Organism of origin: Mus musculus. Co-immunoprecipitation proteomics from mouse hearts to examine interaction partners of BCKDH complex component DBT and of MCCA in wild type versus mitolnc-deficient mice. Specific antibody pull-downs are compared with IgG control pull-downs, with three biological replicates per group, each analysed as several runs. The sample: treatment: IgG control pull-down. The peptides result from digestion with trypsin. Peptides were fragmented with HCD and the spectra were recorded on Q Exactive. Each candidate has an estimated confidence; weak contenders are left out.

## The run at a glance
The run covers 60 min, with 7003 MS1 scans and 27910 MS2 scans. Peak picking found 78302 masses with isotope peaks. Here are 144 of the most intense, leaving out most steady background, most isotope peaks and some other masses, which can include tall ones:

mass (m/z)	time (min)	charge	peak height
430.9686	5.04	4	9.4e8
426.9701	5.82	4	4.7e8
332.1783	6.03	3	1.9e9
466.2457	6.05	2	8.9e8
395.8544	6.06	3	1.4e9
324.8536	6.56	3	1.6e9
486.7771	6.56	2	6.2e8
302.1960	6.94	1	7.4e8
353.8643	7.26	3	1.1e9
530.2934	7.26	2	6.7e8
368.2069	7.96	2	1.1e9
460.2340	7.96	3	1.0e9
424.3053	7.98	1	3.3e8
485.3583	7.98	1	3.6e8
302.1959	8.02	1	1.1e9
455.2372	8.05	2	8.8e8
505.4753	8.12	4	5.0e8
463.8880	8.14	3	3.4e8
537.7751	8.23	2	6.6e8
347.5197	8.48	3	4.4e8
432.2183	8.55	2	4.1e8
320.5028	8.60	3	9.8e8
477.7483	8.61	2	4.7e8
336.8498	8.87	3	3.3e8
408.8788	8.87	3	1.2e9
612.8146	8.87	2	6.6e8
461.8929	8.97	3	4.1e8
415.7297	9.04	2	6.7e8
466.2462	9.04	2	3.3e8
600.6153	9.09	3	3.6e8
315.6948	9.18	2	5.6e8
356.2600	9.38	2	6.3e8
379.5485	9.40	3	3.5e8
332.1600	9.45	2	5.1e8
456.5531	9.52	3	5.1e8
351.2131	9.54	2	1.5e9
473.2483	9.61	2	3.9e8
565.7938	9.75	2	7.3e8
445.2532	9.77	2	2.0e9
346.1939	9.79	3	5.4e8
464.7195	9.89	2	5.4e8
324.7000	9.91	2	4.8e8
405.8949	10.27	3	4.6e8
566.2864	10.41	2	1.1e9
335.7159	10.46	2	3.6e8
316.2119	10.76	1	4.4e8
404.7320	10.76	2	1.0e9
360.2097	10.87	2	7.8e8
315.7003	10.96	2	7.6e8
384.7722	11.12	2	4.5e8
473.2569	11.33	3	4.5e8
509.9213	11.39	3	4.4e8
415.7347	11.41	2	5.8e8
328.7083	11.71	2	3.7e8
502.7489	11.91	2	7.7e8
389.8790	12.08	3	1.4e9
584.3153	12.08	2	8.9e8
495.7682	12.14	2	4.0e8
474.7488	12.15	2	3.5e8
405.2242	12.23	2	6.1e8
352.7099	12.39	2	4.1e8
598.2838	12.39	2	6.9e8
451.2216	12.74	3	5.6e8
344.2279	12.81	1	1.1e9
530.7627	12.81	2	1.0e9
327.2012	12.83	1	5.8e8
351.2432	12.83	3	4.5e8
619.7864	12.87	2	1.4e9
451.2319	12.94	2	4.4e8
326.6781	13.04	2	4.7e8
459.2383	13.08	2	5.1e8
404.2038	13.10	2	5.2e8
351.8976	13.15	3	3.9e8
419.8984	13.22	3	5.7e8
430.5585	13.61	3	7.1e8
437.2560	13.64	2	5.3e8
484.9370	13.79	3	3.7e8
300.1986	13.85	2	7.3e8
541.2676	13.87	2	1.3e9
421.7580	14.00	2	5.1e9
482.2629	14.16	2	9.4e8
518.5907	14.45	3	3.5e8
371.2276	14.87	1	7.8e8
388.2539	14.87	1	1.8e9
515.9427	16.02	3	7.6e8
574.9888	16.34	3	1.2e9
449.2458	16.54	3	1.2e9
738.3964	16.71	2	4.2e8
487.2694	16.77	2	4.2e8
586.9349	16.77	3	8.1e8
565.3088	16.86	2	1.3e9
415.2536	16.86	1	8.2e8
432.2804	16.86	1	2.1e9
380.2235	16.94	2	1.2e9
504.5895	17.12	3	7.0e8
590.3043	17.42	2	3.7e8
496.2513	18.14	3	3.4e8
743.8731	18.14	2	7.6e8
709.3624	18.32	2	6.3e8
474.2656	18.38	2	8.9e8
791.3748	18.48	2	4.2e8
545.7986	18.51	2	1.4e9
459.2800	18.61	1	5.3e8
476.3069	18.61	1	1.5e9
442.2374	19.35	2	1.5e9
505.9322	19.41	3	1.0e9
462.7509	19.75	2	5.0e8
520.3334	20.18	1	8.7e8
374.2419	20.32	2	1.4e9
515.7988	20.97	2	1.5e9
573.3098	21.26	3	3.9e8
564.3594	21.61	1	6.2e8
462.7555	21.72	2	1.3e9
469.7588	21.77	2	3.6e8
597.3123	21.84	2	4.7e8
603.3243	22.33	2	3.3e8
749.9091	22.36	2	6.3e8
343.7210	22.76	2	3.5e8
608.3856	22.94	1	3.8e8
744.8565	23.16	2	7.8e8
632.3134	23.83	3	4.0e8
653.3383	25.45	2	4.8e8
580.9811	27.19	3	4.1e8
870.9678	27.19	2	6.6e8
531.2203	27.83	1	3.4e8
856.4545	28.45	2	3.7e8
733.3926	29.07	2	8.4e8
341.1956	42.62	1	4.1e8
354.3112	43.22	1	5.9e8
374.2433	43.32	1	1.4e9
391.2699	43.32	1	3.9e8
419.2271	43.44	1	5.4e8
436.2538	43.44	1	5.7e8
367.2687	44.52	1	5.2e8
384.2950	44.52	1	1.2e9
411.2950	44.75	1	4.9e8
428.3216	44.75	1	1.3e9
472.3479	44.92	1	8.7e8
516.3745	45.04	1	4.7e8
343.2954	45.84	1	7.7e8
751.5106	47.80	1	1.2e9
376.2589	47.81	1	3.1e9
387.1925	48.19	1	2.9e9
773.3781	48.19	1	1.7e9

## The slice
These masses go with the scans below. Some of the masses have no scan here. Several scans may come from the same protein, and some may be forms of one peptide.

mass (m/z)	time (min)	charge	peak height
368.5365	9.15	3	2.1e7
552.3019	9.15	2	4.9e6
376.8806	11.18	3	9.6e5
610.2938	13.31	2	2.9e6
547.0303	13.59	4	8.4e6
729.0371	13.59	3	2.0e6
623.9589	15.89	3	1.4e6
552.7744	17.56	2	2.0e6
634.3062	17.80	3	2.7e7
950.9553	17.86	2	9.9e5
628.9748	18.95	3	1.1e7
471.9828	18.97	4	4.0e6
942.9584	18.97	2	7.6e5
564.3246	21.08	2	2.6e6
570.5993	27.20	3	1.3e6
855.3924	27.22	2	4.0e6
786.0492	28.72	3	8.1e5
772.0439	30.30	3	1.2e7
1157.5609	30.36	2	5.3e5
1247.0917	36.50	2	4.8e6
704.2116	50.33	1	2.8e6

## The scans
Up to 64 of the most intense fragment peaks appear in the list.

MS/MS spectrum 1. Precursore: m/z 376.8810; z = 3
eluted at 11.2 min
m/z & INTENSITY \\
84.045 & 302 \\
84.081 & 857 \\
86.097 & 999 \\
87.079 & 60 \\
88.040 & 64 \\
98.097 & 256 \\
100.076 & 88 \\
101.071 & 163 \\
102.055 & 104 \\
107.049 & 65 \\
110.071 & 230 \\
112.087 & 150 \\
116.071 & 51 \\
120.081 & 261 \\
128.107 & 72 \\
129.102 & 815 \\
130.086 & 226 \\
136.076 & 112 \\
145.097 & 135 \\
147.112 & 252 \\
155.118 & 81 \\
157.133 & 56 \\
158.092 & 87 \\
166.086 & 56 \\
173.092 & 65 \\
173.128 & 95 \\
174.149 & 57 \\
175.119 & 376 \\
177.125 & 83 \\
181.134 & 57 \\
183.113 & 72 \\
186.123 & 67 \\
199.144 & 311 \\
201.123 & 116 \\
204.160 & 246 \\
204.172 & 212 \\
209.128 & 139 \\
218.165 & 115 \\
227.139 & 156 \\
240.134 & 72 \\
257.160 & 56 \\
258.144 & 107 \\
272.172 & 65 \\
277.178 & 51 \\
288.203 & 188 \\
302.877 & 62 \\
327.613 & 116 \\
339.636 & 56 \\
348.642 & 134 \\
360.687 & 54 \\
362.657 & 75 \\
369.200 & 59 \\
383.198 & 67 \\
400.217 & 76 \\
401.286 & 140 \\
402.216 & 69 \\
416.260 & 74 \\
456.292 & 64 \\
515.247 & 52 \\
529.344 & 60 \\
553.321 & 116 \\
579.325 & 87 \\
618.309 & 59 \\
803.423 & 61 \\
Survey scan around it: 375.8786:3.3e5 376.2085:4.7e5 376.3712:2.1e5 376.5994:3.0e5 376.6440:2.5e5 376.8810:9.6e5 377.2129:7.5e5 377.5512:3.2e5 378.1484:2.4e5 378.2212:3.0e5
Ions assigned: [(147.112, "y1 +K"), (618.309, "y5"), (803.423, "y7 +GK"), (402.216, "y7++"), (227.139, "b2 +[Delta:H(2)C(2)]-VT"), (129.102, "y1-H2O"), (130.086, "y1-NH3"), (257.160, "y2-H2O"), (258.144, "y2-NH3"), (209.128, "b2-H2O"), (98.097, "a1"), (199.144, "a2"), (400.217, "int. VGKD"), (84.045, "Imm-Q-NH3"), (84.081, "Imm-K-NH3"), (86.097, "Imm-L/I"), (88.040, "Imm-D"), (101.071, "Imm-Q")]
Putative peptide: [Delta:H(2)C(2)]-VTVGKDDIQK
Confidence: very low
Other candidates: none

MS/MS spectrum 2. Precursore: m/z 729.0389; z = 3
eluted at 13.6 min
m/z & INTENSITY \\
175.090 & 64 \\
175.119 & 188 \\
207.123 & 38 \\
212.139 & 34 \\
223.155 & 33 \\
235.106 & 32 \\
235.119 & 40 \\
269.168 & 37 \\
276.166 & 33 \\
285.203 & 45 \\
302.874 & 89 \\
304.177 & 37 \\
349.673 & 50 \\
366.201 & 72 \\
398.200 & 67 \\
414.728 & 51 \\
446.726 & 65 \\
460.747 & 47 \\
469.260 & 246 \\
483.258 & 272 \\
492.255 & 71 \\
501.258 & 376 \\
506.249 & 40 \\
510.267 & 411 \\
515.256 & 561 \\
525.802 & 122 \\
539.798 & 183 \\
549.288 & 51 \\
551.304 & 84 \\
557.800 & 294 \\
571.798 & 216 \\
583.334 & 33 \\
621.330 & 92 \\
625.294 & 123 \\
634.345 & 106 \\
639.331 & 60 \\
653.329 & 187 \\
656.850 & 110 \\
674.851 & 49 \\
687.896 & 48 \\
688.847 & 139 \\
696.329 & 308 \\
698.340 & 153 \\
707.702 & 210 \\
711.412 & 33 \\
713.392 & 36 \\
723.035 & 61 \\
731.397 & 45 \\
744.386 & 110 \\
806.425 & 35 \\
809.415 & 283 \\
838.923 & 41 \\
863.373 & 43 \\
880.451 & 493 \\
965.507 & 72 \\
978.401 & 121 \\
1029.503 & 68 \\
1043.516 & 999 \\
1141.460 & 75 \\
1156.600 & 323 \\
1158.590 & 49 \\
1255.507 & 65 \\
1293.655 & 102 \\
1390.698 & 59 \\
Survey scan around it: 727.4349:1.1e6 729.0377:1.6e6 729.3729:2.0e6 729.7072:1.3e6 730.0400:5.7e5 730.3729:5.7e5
Ions assigned: [(175.119, "y1 +R"), (510.267, "y4 +TAY"), (625.294, "y5 +D"), (696.329, "y6 +A"), (809.415, "y7 +I"), (880.451, "y8 +A"), (1043.516, "y9 +Y"), (1156.600, "y10 +I"), (1293.655, "y11 +H"), (744.386, "y13++ +PP"), (285.203, "b2 +KR"), (551.304, "b4 +HE"), (698.340, "b5 +M[Oxidation]"), (349.673, "b5++"), (398.200, "b6++ +P"), (446.726, "b7++ +P"), (1029.503, "b8 +H"), (515.256, "b8++"), (571.798, "b9++ +I"), (653.329, "b10++ +Y"), (688.847, "b11++ +A"), (492.255, "y4-H2O"), (634.345, "b5-CH4SO"), (731.397, "b6-CH4SO"), (965.507, "b8-CH4SO"), (506.249, "b8-H2O++"), (707.702, "parent-CH4SO+++"), (723.035, "parent-H2O+++"), (207.123, "int. PH-CO"), (235.106, "int. YA"), (235.119, "int. PH")]
Putative peptide: KRHEM[Oxidation]PPHIYAIADTAYR
Confidence: high
Other candidates: none

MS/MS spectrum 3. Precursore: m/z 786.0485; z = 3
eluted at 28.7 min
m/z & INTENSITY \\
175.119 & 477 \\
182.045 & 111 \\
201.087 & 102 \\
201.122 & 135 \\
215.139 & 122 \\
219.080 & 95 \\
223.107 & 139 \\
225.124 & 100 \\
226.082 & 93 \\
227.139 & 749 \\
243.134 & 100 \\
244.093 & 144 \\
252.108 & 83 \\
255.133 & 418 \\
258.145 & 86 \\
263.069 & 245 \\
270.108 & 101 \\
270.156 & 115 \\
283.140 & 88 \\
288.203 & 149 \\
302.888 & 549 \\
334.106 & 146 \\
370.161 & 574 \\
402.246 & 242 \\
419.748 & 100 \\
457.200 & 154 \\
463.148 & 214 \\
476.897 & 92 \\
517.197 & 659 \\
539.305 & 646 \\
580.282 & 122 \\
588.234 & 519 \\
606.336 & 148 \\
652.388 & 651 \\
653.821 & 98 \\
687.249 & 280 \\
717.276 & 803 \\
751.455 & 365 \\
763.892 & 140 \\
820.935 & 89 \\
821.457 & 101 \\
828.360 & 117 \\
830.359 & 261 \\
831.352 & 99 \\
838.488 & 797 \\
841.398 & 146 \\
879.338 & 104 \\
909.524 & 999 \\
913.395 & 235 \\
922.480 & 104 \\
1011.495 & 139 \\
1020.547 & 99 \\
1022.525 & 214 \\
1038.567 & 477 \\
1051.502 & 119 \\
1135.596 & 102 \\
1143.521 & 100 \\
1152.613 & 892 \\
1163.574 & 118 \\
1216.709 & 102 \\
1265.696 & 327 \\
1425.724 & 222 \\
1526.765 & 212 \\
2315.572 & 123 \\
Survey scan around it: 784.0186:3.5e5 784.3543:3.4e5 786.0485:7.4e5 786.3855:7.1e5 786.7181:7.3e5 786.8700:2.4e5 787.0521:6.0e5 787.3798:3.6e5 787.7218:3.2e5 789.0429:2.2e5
Ions assigned: [(175.119, "y1 +R"), (288.203, "y2 +L"), (402.246, "y3 +N"), (539.305, "y4 +H"), (270.156, "y4++"), (652.388, "y5 +L"), (751.455, "y6 +V"), (838.488, "y7 +S"), (419.748, "y7++"), (909.524, "y8 +A"), (1038.567, "y9 +E"), (1152.613, "y10 +N"), (1265.696, "y11 +L"), (1425.724, "y12 +C[Carbamidomethyl]"), (1526.765, "y13 +T"), (763.892, "y13++"), (1051.502, "y18++"), (255.133, "b2 +[Delta:H(2)C(2)]-VE"), (370.161, "b3 +D"), (517.197, "b4 +M[Oxidation]"), (588.234, "b5 +A"), (717.276, "b6 +E"), (830.359, "b7 +L"), (821.457, "y7-NH3"), (913.395, "b8-H2O"), (227.139, "a2"), (201.087, "int. AE"), (215.139, "int. LT"), (219.080, "int. M[Oxidation]A"), (225.124, "int. EL-H2O"), (226.082, "int. NE-H2O"), (243.134, "int. EL"), (244.093, "int. NE"), (252.108, "int. HN"), (258.145, "int. ASV"), (263.069, "int. DM[Oxidation]"), (334.106, "int. DM[Oxidation]A"), (463.148, "int. EDM[Oxidation]A")]
Putative peptide: [Delta:H(2)C(2)]-VEDM[Oxidation]AELTC[Carbamidomethyl]LNEASVLHNLR
Confidence: fairly high
Other candidates: none

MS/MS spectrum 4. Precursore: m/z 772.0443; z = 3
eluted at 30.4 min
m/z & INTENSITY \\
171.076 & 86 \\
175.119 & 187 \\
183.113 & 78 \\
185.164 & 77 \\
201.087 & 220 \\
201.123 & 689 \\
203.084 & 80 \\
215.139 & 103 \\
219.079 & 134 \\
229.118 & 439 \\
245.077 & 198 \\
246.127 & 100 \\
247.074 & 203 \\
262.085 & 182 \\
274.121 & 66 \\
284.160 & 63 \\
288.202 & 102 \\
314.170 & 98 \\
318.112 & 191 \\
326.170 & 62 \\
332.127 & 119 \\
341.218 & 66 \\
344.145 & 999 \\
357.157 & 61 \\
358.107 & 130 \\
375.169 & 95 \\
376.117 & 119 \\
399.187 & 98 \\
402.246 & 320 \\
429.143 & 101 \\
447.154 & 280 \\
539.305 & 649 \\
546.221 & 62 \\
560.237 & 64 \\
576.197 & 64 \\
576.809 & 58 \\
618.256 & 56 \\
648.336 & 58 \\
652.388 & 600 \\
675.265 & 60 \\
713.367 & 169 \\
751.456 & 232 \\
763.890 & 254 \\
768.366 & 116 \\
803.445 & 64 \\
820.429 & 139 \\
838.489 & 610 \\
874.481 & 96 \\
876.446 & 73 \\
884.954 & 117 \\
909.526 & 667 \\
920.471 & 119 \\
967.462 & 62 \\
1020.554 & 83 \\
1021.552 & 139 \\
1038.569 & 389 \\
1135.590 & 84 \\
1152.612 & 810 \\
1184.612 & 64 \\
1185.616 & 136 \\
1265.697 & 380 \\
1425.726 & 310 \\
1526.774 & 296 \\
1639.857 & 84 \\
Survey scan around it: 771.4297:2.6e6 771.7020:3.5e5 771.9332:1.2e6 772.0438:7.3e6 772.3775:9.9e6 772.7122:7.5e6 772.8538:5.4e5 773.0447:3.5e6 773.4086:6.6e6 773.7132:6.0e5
Compared with scan 3, the neutral mass is about 42.01 Da lighter. Shared peaks include that scan's y7, y8, y9, y10, y11, y12, y13 and y13++. Moved by the same mass: scan 3's b5 to 546.221, b6 to 675.265.
Ions assigned: [(175.119, "y1 +R"), (288.202, "y2 +L"), (402.246, "y3 +N"), (539.305, "y4 +H"), (652.388, "y5 +L"), (751.456, "y6 +V"), (838.489, "y7 +S"), (909.526, "y8 +A"), (1038.569, "y9 +E"), (1152.612, "y10 +N"), (576.809, "y10++"), (1265.697, "y11 +L"), (1425.726, "y12 +C[Carbamidomethyl]"), (713.367, "y12++"), (1526.774, "y13 +T"), (763.890, "y13++"), (1639.857, "y14 +L"), (820.429, "y14++"), (884.954, "y15++ +E"), (920.471, "y16++ +A"), (229.118, "b2 +VE"), (344.145, "b3 +D"), (546.221, "b5 +MA"), (675.265, "b6 +E"), (1020.554, "y9-H2O"), (1135.590, "y10-NH3"), (876.446, "y15-NH3++"), (201.123, "a2"), (201.087, "int. AE"), (203.084, "int. MA"), (215.139, "int. LT"), (219.079, "int. DM-CO"), (245.077, "int. ED"), (246.127, "int. C[Carbamidomethyl]L-CO"), (247.074, "int. DM"), (262.085, "int. TC[Carbamidomethyl]"), (274.121, "int. C[Carbamidomethyl]L"), (314.170, "int. AEL"), (318.112, "int. DMA"), (332.127, "int. MAE"), (357.157, "int. LTC[Carbamidomethyl]-H2O"), (358.107, "int. EDM-H2O"), (375.169, "int. LTC[Carbamidomethyl]"), (376.117, "int. EDM"), (447.154, "int. EDMA")]
Putative peptide: VEDMAELTC[Carbamidomethyl]LNEASVLHNLR
Confidence: high
Other candidates: none

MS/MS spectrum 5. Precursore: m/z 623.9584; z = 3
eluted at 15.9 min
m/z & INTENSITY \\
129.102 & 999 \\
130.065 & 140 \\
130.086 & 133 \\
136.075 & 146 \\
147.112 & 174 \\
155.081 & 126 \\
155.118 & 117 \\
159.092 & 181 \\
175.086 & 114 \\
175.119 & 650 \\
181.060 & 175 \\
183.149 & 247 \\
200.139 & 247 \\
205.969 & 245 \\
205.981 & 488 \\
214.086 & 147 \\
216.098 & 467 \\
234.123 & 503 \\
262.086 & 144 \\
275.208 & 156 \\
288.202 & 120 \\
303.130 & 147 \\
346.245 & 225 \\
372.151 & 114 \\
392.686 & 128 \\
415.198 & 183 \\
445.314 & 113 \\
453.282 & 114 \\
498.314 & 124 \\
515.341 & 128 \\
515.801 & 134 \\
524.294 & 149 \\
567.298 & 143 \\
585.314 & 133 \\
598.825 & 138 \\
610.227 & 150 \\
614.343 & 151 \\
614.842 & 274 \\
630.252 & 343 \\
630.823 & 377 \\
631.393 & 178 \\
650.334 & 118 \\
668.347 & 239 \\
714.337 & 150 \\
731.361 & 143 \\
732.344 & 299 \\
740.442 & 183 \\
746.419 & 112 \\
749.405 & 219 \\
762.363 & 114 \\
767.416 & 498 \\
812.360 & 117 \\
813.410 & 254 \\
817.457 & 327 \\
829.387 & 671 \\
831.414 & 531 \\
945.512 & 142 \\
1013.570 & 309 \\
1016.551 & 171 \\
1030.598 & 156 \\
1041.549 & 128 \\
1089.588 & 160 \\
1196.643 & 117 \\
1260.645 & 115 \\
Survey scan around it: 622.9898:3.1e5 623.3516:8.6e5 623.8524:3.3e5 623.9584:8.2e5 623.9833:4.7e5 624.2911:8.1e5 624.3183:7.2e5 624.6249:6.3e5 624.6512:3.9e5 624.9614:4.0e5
Ions assigned: [(147.112, "y1 +K"), (275.208, "y2 +K"), (346.245, "y3 +A"), (445.314, "y4 +V"), (631.393, "y5 +W"), (746.419, "y6 +D"), (817.457, "y7 +A"), (945.512, "y8 +Q"), (1016.551, "y9 +A"), (1260.645, "y11 +PM[Oxidation]"), (630.823, "y11++"), (731.361, "y13++ +NS"), (610.227, "b5"), (129.102, "y1-H2O"), (130.086, "y1-NH3"), (1196.643, "y11-CH4SO"), (598.825, "y11-CH4SO++"), (234.123, "a2"), (630.252, "int. PM[Oxidation]AQAD"), (159.092, "Imm-W")]
Putative peptide: NFM[Oxidation]NSPM[Oxidation]AQADWVAKK
Confidence: high
Other candidates: none

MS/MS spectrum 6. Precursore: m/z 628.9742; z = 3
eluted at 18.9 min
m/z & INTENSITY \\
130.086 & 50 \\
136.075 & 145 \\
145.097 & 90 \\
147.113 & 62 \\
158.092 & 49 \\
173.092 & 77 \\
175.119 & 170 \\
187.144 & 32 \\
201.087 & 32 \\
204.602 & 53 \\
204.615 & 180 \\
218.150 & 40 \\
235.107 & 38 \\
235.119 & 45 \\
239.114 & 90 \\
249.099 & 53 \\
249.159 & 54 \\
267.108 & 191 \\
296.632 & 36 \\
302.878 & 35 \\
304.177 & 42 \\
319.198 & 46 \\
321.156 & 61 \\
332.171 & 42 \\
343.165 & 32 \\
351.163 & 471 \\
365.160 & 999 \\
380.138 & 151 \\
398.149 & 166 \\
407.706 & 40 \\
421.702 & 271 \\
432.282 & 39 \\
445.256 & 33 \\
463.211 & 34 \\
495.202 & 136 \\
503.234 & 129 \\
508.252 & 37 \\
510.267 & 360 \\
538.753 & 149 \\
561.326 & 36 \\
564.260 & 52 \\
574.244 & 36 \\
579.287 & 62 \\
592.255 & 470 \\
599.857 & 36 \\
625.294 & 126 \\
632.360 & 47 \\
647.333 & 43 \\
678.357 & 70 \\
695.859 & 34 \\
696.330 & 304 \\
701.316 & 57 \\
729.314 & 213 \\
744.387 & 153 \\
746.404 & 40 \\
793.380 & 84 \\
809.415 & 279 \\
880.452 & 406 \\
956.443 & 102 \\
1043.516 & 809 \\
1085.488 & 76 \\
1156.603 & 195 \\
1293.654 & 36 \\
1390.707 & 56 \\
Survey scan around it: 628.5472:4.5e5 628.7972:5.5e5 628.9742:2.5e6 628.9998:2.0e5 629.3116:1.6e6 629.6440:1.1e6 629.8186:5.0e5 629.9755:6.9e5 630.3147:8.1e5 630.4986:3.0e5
Relative to scan 2, the neutral mass is about 300.19 Da lighter. Recurring here: that scan's y5, y6, y7, y8, y9, y10, y11 and y13++. Moved by the same mass, divided by the ion's charge: that scan's b5 to 398.149 (b3 here), b7++ to 296.632 (b5++ here), b8 to 729.314 (b6 here), b8++ to 365.160 (b6++ here), b9++ to 421.702 (b7++ here).
Ions assigned: [(175.119, "y1 +R"), (510.267, "y4 +TAY"), (625.294, "y5 +D"), (696.330, "y6 +A"), (809.415, "y7 +I"), (880.452, "y8 +A"), (1043.516, "y9 +Y"), (1156.603, "y10 +I"), (1293.654, "y11 +H"), (647.333, "y11++"), (1390.707, "y12 +P"), (695.859, "y12++"), (744.387, "y13++ +P"), (267.108, "b2 +HE"), (398.149, "b3 +M"), (495.202, "b4 +P"), (592.255, "b5 +P"), (296.632, "b5++"), (729.314, "b6 +H"), (365.160, "b6++"), (421.702, "b7++ +I"), (503.234, "b8++ +Y"), (538.753, "b9++ +A"), (158.092, "y1-NH3"), (321.156, "y2-NH3"), (249.099, "b2-H2O"), (380.138, "b3-H2O"), (574.244, "b5-H2O"), (239.114, "a2"), (564.260, "a5"), (701.316, "a6"), (235.107, "int. YA"), (235.119, "int. PH"), (332.171, "int. PPH"), (445.256, "int. PPHI"), (463.211, "int. MPPH"), (136.075, "Imm-Y")]
Putative peptide: HEMPPHIYAIADTAYR
Confidence: high
Other candidates: none
Probably mixed in: TAEYDVAFGER (2+), giving b2 173.092, y4 508.252, y5 579.287, y6 678.357, y7 793.380, y8 956.443, y9 1085.488

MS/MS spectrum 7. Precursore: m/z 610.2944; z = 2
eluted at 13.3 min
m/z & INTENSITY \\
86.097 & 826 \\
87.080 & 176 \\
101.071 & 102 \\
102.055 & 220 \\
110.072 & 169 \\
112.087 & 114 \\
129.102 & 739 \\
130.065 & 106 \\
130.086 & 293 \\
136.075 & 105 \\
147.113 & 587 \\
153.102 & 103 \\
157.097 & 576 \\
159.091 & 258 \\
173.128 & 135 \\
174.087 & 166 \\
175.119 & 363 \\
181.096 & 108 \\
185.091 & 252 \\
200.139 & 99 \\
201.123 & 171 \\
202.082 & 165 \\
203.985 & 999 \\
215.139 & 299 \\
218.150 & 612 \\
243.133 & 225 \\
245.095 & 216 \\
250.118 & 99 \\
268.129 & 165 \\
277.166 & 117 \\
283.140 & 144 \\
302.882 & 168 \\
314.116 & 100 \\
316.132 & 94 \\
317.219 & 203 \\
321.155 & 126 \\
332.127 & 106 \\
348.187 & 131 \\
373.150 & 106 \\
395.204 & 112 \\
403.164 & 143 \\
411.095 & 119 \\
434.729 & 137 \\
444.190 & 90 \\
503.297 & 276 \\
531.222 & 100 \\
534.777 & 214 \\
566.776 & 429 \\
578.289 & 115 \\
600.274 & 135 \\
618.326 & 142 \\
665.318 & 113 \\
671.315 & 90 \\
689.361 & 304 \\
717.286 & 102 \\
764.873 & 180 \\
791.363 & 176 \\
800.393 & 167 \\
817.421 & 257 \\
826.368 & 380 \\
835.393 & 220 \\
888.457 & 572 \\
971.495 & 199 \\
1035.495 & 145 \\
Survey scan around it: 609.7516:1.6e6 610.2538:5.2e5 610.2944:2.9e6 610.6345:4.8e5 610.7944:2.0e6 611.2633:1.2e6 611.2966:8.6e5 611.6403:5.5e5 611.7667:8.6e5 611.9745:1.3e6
Ions assigned: [(147.113, "y1 +K"), (218.150, "y2 +A"), (317.219, "y3 +V"), (503.297, "y4 +W"), (618.326, "y5 +D"), (689.361, "y6 +A"), (817.421, "y7 +Q"), (888.457, "y8 +A"), (1035.495, "y9 +M[Oxidation]"), (566.776, "y10++ +P"), (185.091, "b2 +SP"), (332.127, "b3 +M[Oxidation]"), (403.164, "b4 +A"), (531.222, "b5 +Q"), (717.286, "b7 +AD"), (129.102, "y1-H2O"), (130.086, "y1-NH3"), (200.139, "y2-H2O"), (201.123, "y2-NH3"), (800.393, "y7-NH3"), (971.495, "y9-CH4SO"), (534.777, "y10-CH4SO++"), (268.129, "b3-CH4SO"), (314.116, "b3-H2O"), (157.097, "a2"), (578.289, "parent-CH4SO++"), (316.132, "int. PM[Oxidation]A"), (373.150, "int. ADW"), (444.190, "int. PM[Oxidation]AQ"), (101.071, "Imm-Q"), (159.091, "Imm-W")]
Putative peptide: SPM[Oxidation]AQADWVAK
Confidence: high
Other candidates: none

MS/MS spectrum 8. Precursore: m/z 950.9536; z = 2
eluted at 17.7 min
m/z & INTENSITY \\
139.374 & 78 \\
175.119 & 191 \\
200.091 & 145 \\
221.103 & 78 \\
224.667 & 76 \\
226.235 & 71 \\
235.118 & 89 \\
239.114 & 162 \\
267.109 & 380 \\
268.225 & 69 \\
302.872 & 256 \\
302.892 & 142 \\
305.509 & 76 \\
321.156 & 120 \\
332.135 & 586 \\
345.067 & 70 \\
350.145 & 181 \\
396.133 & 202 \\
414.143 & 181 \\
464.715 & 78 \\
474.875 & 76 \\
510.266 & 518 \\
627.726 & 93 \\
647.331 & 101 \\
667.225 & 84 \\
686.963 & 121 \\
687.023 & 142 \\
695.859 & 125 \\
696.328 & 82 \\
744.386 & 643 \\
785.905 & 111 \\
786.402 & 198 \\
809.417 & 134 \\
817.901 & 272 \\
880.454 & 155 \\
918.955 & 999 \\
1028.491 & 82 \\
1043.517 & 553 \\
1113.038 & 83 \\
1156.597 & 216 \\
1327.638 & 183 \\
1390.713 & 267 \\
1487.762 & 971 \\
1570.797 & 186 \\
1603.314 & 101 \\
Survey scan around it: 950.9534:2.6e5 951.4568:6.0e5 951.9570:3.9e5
Relative to scan 6, the neutral mass is about 15.99 Da heavier. The peaks in common include scan 6's y7, y8, y9, y10, y11++, y12, y12++ and y13++. Shifted by that mass: scan 6's b3 to 414.143.
Ions assigned: [(175.119, "y1 +R"), (510.266, "y4 +TAY"), (696.328, "y6 +AD"), (809.417, "y7 +I"), (880.454, "y8 +A"), (1043.517, "y9 +Y"), (1156.597, "y10 +I"), (647.331, "y11++ +H"), (1390.713, "y12 +P"), (695.859, "y12++"), (1487.762, "y13 +P"), (744.386, "y13++"), (817.901, "y14++ +M[Oxidation]"), (267.109, "b2 +HE"), (414.143, "b3 +M[Oxidation]"), (321.156, "y2-NH3"), (1570.797, "y14-CH4SO"), (785.905, "y14-CH4SO++"), (350.145, "b3-CH4SO"), (396.133, "b3-H2O"), (1028.491, "b9-CH4SO"), (1327.638, "b12-CH4SO"), (239.114, "a2"), (918.955, "parent-CH4SO++"), (235.118, "int. PH"), (786.402, "y14-CH4SO++ isotope")]
Putative peptide: HEM[Oxidation]PPHIYAIADTAYR
Confidence: high
Other candidates: none

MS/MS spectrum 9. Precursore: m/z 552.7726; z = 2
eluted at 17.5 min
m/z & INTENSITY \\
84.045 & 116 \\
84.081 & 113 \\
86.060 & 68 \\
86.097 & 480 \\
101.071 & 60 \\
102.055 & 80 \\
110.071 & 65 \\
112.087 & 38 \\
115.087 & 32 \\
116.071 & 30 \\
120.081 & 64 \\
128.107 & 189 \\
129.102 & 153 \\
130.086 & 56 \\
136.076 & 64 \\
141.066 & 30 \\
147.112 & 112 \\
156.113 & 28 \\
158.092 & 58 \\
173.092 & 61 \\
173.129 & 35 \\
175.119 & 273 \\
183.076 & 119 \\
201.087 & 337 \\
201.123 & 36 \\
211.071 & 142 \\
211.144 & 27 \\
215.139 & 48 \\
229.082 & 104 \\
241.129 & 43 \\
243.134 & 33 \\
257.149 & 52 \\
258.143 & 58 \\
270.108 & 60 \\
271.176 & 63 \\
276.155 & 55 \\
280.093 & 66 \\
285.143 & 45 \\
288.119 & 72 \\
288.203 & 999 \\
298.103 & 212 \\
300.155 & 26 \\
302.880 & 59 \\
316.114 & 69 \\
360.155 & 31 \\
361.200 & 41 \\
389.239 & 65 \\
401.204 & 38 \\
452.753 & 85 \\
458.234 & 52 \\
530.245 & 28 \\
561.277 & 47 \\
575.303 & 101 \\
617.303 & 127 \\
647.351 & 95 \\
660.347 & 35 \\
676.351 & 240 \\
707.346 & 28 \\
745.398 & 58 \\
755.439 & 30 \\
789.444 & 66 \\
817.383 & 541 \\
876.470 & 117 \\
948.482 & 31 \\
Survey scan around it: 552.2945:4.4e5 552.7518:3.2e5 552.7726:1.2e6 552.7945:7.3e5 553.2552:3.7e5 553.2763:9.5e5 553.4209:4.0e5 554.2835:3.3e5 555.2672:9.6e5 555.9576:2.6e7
Ions assigned: [(147.112, "y1 +K"), (276.155, "y2 +E"), (389.239, "y3 +L"), (575.303, "y5 +GE"), (676.351, "y6 +T"), (876.470, "y8 +SI"), (229.082, "b2 +[Delta:H(2)C(2)]-DS"), (316.114, "b3 +S"), (530.245, "b5 +IT"), (129.102, "y1-H2O"), (130.086, "y1-NH3"), (258.143, "y2-H2O"), (211.071, "b2-H2O"), (298.103, "b3-H2O"), (201.087, "a2"), (288.119, "a3"), (300.155, "int. GEL"), (401.204, "int. ITGE"), (84.045, "Imm-E-H2O"), (84.081, "Imm-K-NH3"), (86.097, "Imm-L/I"), (102.055, "Imm-E")]
Putative peptide: [Delta:H(2)C(2)]-DSSITGELEK
Confidence: fairly high
Other candidates: none

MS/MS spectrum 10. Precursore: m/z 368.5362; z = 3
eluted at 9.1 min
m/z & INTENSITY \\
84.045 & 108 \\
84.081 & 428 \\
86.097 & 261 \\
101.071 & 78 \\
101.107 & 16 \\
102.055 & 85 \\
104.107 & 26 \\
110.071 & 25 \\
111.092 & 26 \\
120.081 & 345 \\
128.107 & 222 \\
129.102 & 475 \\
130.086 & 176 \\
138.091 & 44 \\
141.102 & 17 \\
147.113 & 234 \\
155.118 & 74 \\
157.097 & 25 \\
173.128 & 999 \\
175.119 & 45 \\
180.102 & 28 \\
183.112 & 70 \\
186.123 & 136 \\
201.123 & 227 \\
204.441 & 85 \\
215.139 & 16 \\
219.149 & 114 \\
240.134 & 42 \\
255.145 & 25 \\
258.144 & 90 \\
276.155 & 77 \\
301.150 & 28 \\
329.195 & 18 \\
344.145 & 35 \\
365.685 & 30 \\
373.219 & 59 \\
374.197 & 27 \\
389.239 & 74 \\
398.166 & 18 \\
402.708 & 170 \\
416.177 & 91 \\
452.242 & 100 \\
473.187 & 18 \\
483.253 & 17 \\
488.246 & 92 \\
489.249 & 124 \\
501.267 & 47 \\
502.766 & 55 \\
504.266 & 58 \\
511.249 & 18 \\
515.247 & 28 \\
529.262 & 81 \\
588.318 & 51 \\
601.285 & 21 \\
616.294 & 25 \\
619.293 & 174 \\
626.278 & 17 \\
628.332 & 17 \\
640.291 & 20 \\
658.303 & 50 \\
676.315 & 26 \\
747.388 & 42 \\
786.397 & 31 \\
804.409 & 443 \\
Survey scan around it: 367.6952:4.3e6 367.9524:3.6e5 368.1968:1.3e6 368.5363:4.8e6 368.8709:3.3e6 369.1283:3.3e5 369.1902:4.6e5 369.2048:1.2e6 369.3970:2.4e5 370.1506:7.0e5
Ions assigned: [(147.113, "y1 +K"), (276.155, "y2 +Q[Deamidated]"), (389.239, "y3 +I"), (504.266, "y4 +D"), (619.293, "y5 +D"), (747.388, "y6 +K"), (374.197, "y6++"), (804.409, "y7 +G"), (402.708, "y7++"), (452.242, "y8++ +V"), (502.766, "y9++ +T"), (201.123, "b2 +VT"), (129.102, "y1-H2O"), (130.086, "y1-NH3"), (258.144, "y2-H2O"), (601.285, "y5-H2O"), (365.685, "y6-NH3++"), (786.397, "y7-H2O"), (183.112, "b2-H2O"), (173.128, "a2"), (157.097, "int. VG"), (186.123, "int. GK"), (301.150, "int. GKD"), (344.145, "int. DDI"), (416.177, "int. GKDD"), (473.187, "int. DDIQ[Deamidated]"), (84.081, "Imm-K-NH3"), (86.097, "Imm-L/I"), (101.107, "Imm-K")]
Putative peptide: VTVGKDDIQ[Deamidated]K
Confidence: high
Other candidates: none

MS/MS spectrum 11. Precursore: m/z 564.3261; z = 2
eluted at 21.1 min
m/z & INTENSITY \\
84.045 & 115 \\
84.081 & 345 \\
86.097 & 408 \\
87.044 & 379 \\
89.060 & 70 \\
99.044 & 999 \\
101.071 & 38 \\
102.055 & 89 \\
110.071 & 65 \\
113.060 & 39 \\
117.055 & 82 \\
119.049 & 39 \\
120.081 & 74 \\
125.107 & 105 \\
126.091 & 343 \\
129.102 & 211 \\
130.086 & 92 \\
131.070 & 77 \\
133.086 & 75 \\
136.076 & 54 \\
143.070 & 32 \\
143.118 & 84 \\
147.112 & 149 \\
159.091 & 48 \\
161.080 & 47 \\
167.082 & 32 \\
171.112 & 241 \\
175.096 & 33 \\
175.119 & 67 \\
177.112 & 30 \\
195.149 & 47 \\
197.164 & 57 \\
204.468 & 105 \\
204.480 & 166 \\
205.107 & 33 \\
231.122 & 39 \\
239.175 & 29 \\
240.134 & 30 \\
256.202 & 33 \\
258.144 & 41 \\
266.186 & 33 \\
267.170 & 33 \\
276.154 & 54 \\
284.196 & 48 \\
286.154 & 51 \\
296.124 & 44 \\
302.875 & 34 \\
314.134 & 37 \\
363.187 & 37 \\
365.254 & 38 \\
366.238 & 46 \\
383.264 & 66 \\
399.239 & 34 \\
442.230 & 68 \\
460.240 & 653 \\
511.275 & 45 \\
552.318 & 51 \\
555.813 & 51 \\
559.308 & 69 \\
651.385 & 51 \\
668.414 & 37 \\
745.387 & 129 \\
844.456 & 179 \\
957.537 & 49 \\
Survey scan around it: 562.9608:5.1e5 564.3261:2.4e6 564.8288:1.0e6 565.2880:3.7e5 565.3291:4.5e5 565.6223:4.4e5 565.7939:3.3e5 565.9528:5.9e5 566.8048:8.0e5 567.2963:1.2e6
Ions assigned: [(147.112, "y1 +K"), (276.154, "y2 +E"), (363.187, "y3 +S"), (460.240, "y4 +P"), (559.308, "y5 +V"), (745.387, "y6 +W"), (844.456, "y7 +V"), (957.537, "y8 +L"), (171.112, "b1 +[Acetyl]-K"), (284.196, "b2 +L"), (383.264, "b3 +V"), (668.414, "b5 +WV"), (129.102, "y1-H2O"), (130.086, "y1-NH3"), (258.144, "y2-H2O"), (442.230, "y4-H2O"), (266.186, "b2-H2O"), (267.170, "b2-NH3"), (365.254, "b3-H2O"), (366.238, "b3-NH3"), (552.318, "b4-NH3"), (651.385, "b5-NH3"), (143.118, "a1"), (256.202, "a2"), (555.813, "parent-NH3++"), (296.124, "int. PSE-H2O"), (314.134, "int. PSE"), (399.239, "int. LVW"), (84.045, "Imm-E-H2O"), (84.081, "Imm-K-NH3"), (86.097, "Imm-L/I"), (102.055, "Imm-E"), (159.091, "Imm-W")]
Putative peptide: [Acetyl]-KLVWVPSEK
Confidence: fairly high
Other candidates: none

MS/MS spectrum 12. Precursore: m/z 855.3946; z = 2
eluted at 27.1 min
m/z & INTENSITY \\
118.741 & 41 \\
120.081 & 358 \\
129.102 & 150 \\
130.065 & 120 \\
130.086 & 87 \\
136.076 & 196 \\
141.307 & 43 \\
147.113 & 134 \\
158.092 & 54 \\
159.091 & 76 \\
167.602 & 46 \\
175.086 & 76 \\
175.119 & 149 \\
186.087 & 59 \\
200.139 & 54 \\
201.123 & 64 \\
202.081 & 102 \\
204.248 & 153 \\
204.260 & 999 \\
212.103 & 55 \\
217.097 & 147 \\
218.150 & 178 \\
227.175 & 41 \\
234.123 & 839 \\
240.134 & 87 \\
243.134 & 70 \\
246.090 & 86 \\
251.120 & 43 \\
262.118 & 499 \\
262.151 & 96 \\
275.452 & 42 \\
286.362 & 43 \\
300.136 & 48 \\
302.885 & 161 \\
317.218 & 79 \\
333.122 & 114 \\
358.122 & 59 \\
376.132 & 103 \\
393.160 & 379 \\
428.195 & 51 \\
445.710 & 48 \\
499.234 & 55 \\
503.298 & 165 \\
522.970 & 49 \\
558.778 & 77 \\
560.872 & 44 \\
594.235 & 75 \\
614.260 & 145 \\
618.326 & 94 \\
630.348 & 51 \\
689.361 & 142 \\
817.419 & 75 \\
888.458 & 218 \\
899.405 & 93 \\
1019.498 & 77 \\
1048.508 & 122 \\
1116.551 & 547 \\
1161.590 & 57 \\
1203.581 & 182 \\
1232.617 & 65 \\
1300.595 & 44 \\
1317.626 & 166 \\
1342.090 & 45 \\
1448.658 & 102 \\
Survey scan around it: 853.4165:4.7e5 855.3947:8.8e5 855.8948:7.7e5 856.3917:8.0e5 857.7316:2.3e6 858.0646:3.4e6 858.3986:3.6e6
Against scan 7, this peptide measures about 490.20 Da heavier. Recurring here: that scan's y1, y2, y3, y4, y5, y6, y7 and y8.
Ions assigned: [(147.113, "y1 +K"), (218.150, "y2 +A"), (317.218, "y3 +V"), (503.298, "y4 +W"), (618.326, "y5 +D"), (689.361, "y6 +A"), (817.419, "y7 +Q"), (888.458, "y8 +A"), (1019.498, "y9 +M"), (1116.551, "y10 +P"), (558.778, "y10++"), (1203.581, "y11 +S"), (1317.626, "y12 +N"), (1448.658, "y13 +M"), (262.118, "b2 +NF"), (393.160, "b3 +M"), (594.235, "b5 +NS"), (129.102, "y1-H2O"), (130.086, "y1-NH3"), (200.139, "y2-H2O"), (201.123, "y2-NH3"), (1300.595, "y12-NH3"), (376.132, "b3-NH3"), (234.123, "a2"), (202.081, "int. NS"), (246.090, "int. MN"), (300.136, "int. PMA"), (333.122, "int. MNS"), (428.195, "int. PMAQ"), (499.234, "int. PMAQA"), (614.260, "int. PMAQAD"), (120.081, "Imm-F"), (159.091, "Imm-W")]
Putative peptide: NFMNSPMAQADWVAK
Confidence: high
Other candidates: none

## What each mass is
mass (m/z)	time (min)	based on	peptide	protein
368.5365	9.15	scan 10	VTVGKDDIQ[Deamidated]K	Myh11
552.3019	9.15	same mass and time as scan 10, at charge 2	VTVGKDDIQ[Deamidated]K	Myh11
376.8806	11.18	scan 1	[Delta:H(2)C(2)]-VTVGKDDIQK (only a guess)	Myh11, if the peptide is right
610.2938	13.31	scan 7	SPM[Oxidation]AQADWVAK	Myh11
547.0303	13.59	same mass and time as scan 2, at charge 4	KRHEM[Oxidation]PPHIYAIADTAYR	Myh11
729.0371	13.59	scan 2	KRHEM[Oxidation]PPHIYAIADTAYR	Myh11
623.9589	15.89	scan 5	NFM[Oxidation]NSPM[Oxidation]AQADWVAKK	Myh11
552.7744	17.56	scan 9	[Delta:H(2)C(2)]-DSSITGELEK	Myh11
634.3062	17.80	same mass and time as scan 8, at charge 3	HEM[Oxidation]PPHIYAIADTAYR	Myh11
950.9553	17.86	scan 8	HEM[Oxidation]PPHIYAIADTAYR	Myh11
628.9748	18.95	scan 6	HEMPPHIYAIADTAYR	Myh11
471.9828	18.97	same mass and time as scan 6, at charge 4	HEMPPHIYAIADTAYR	Myh11
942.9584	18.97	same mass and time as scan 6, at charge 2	HEMPPHIYAIADTAYR	Myh11
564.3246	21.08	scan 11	[Acetyl]-KLVWVPSEK	Myh11
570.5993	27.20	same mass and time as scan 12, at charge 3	NFMNSPMAQADWVAK	Myh11
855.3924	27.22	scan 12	NFMNSPMAQADWVAK	Myh11
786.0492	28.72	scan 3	[Delta:H(2)C(2)]-VEDM[Oxidation]AELTC[Carbamidomethyl]LNEASVLHNLR	Myh11
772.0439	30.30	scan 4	VEDMAELTC[Carbamidomethyl]LNEASVLHNLR	Myh11
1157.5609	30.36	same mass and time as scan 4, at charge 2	VEDMAELTC[Carbamidomethyl]LNEASVLHNLR	Myh11
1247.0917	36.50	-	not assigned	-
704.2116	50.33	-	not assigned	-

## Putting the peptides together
- Scans 2, 3, 4, 5, 6, 7, 8, 9, 10, 11 and 12: 9 peptides of Myosin-11 (Myh11, O08638). These scans cover residues 19-42, 69-78, 87-106, 146-163 and 207-216 of its 1972 residues. Scan 1 may belong here too.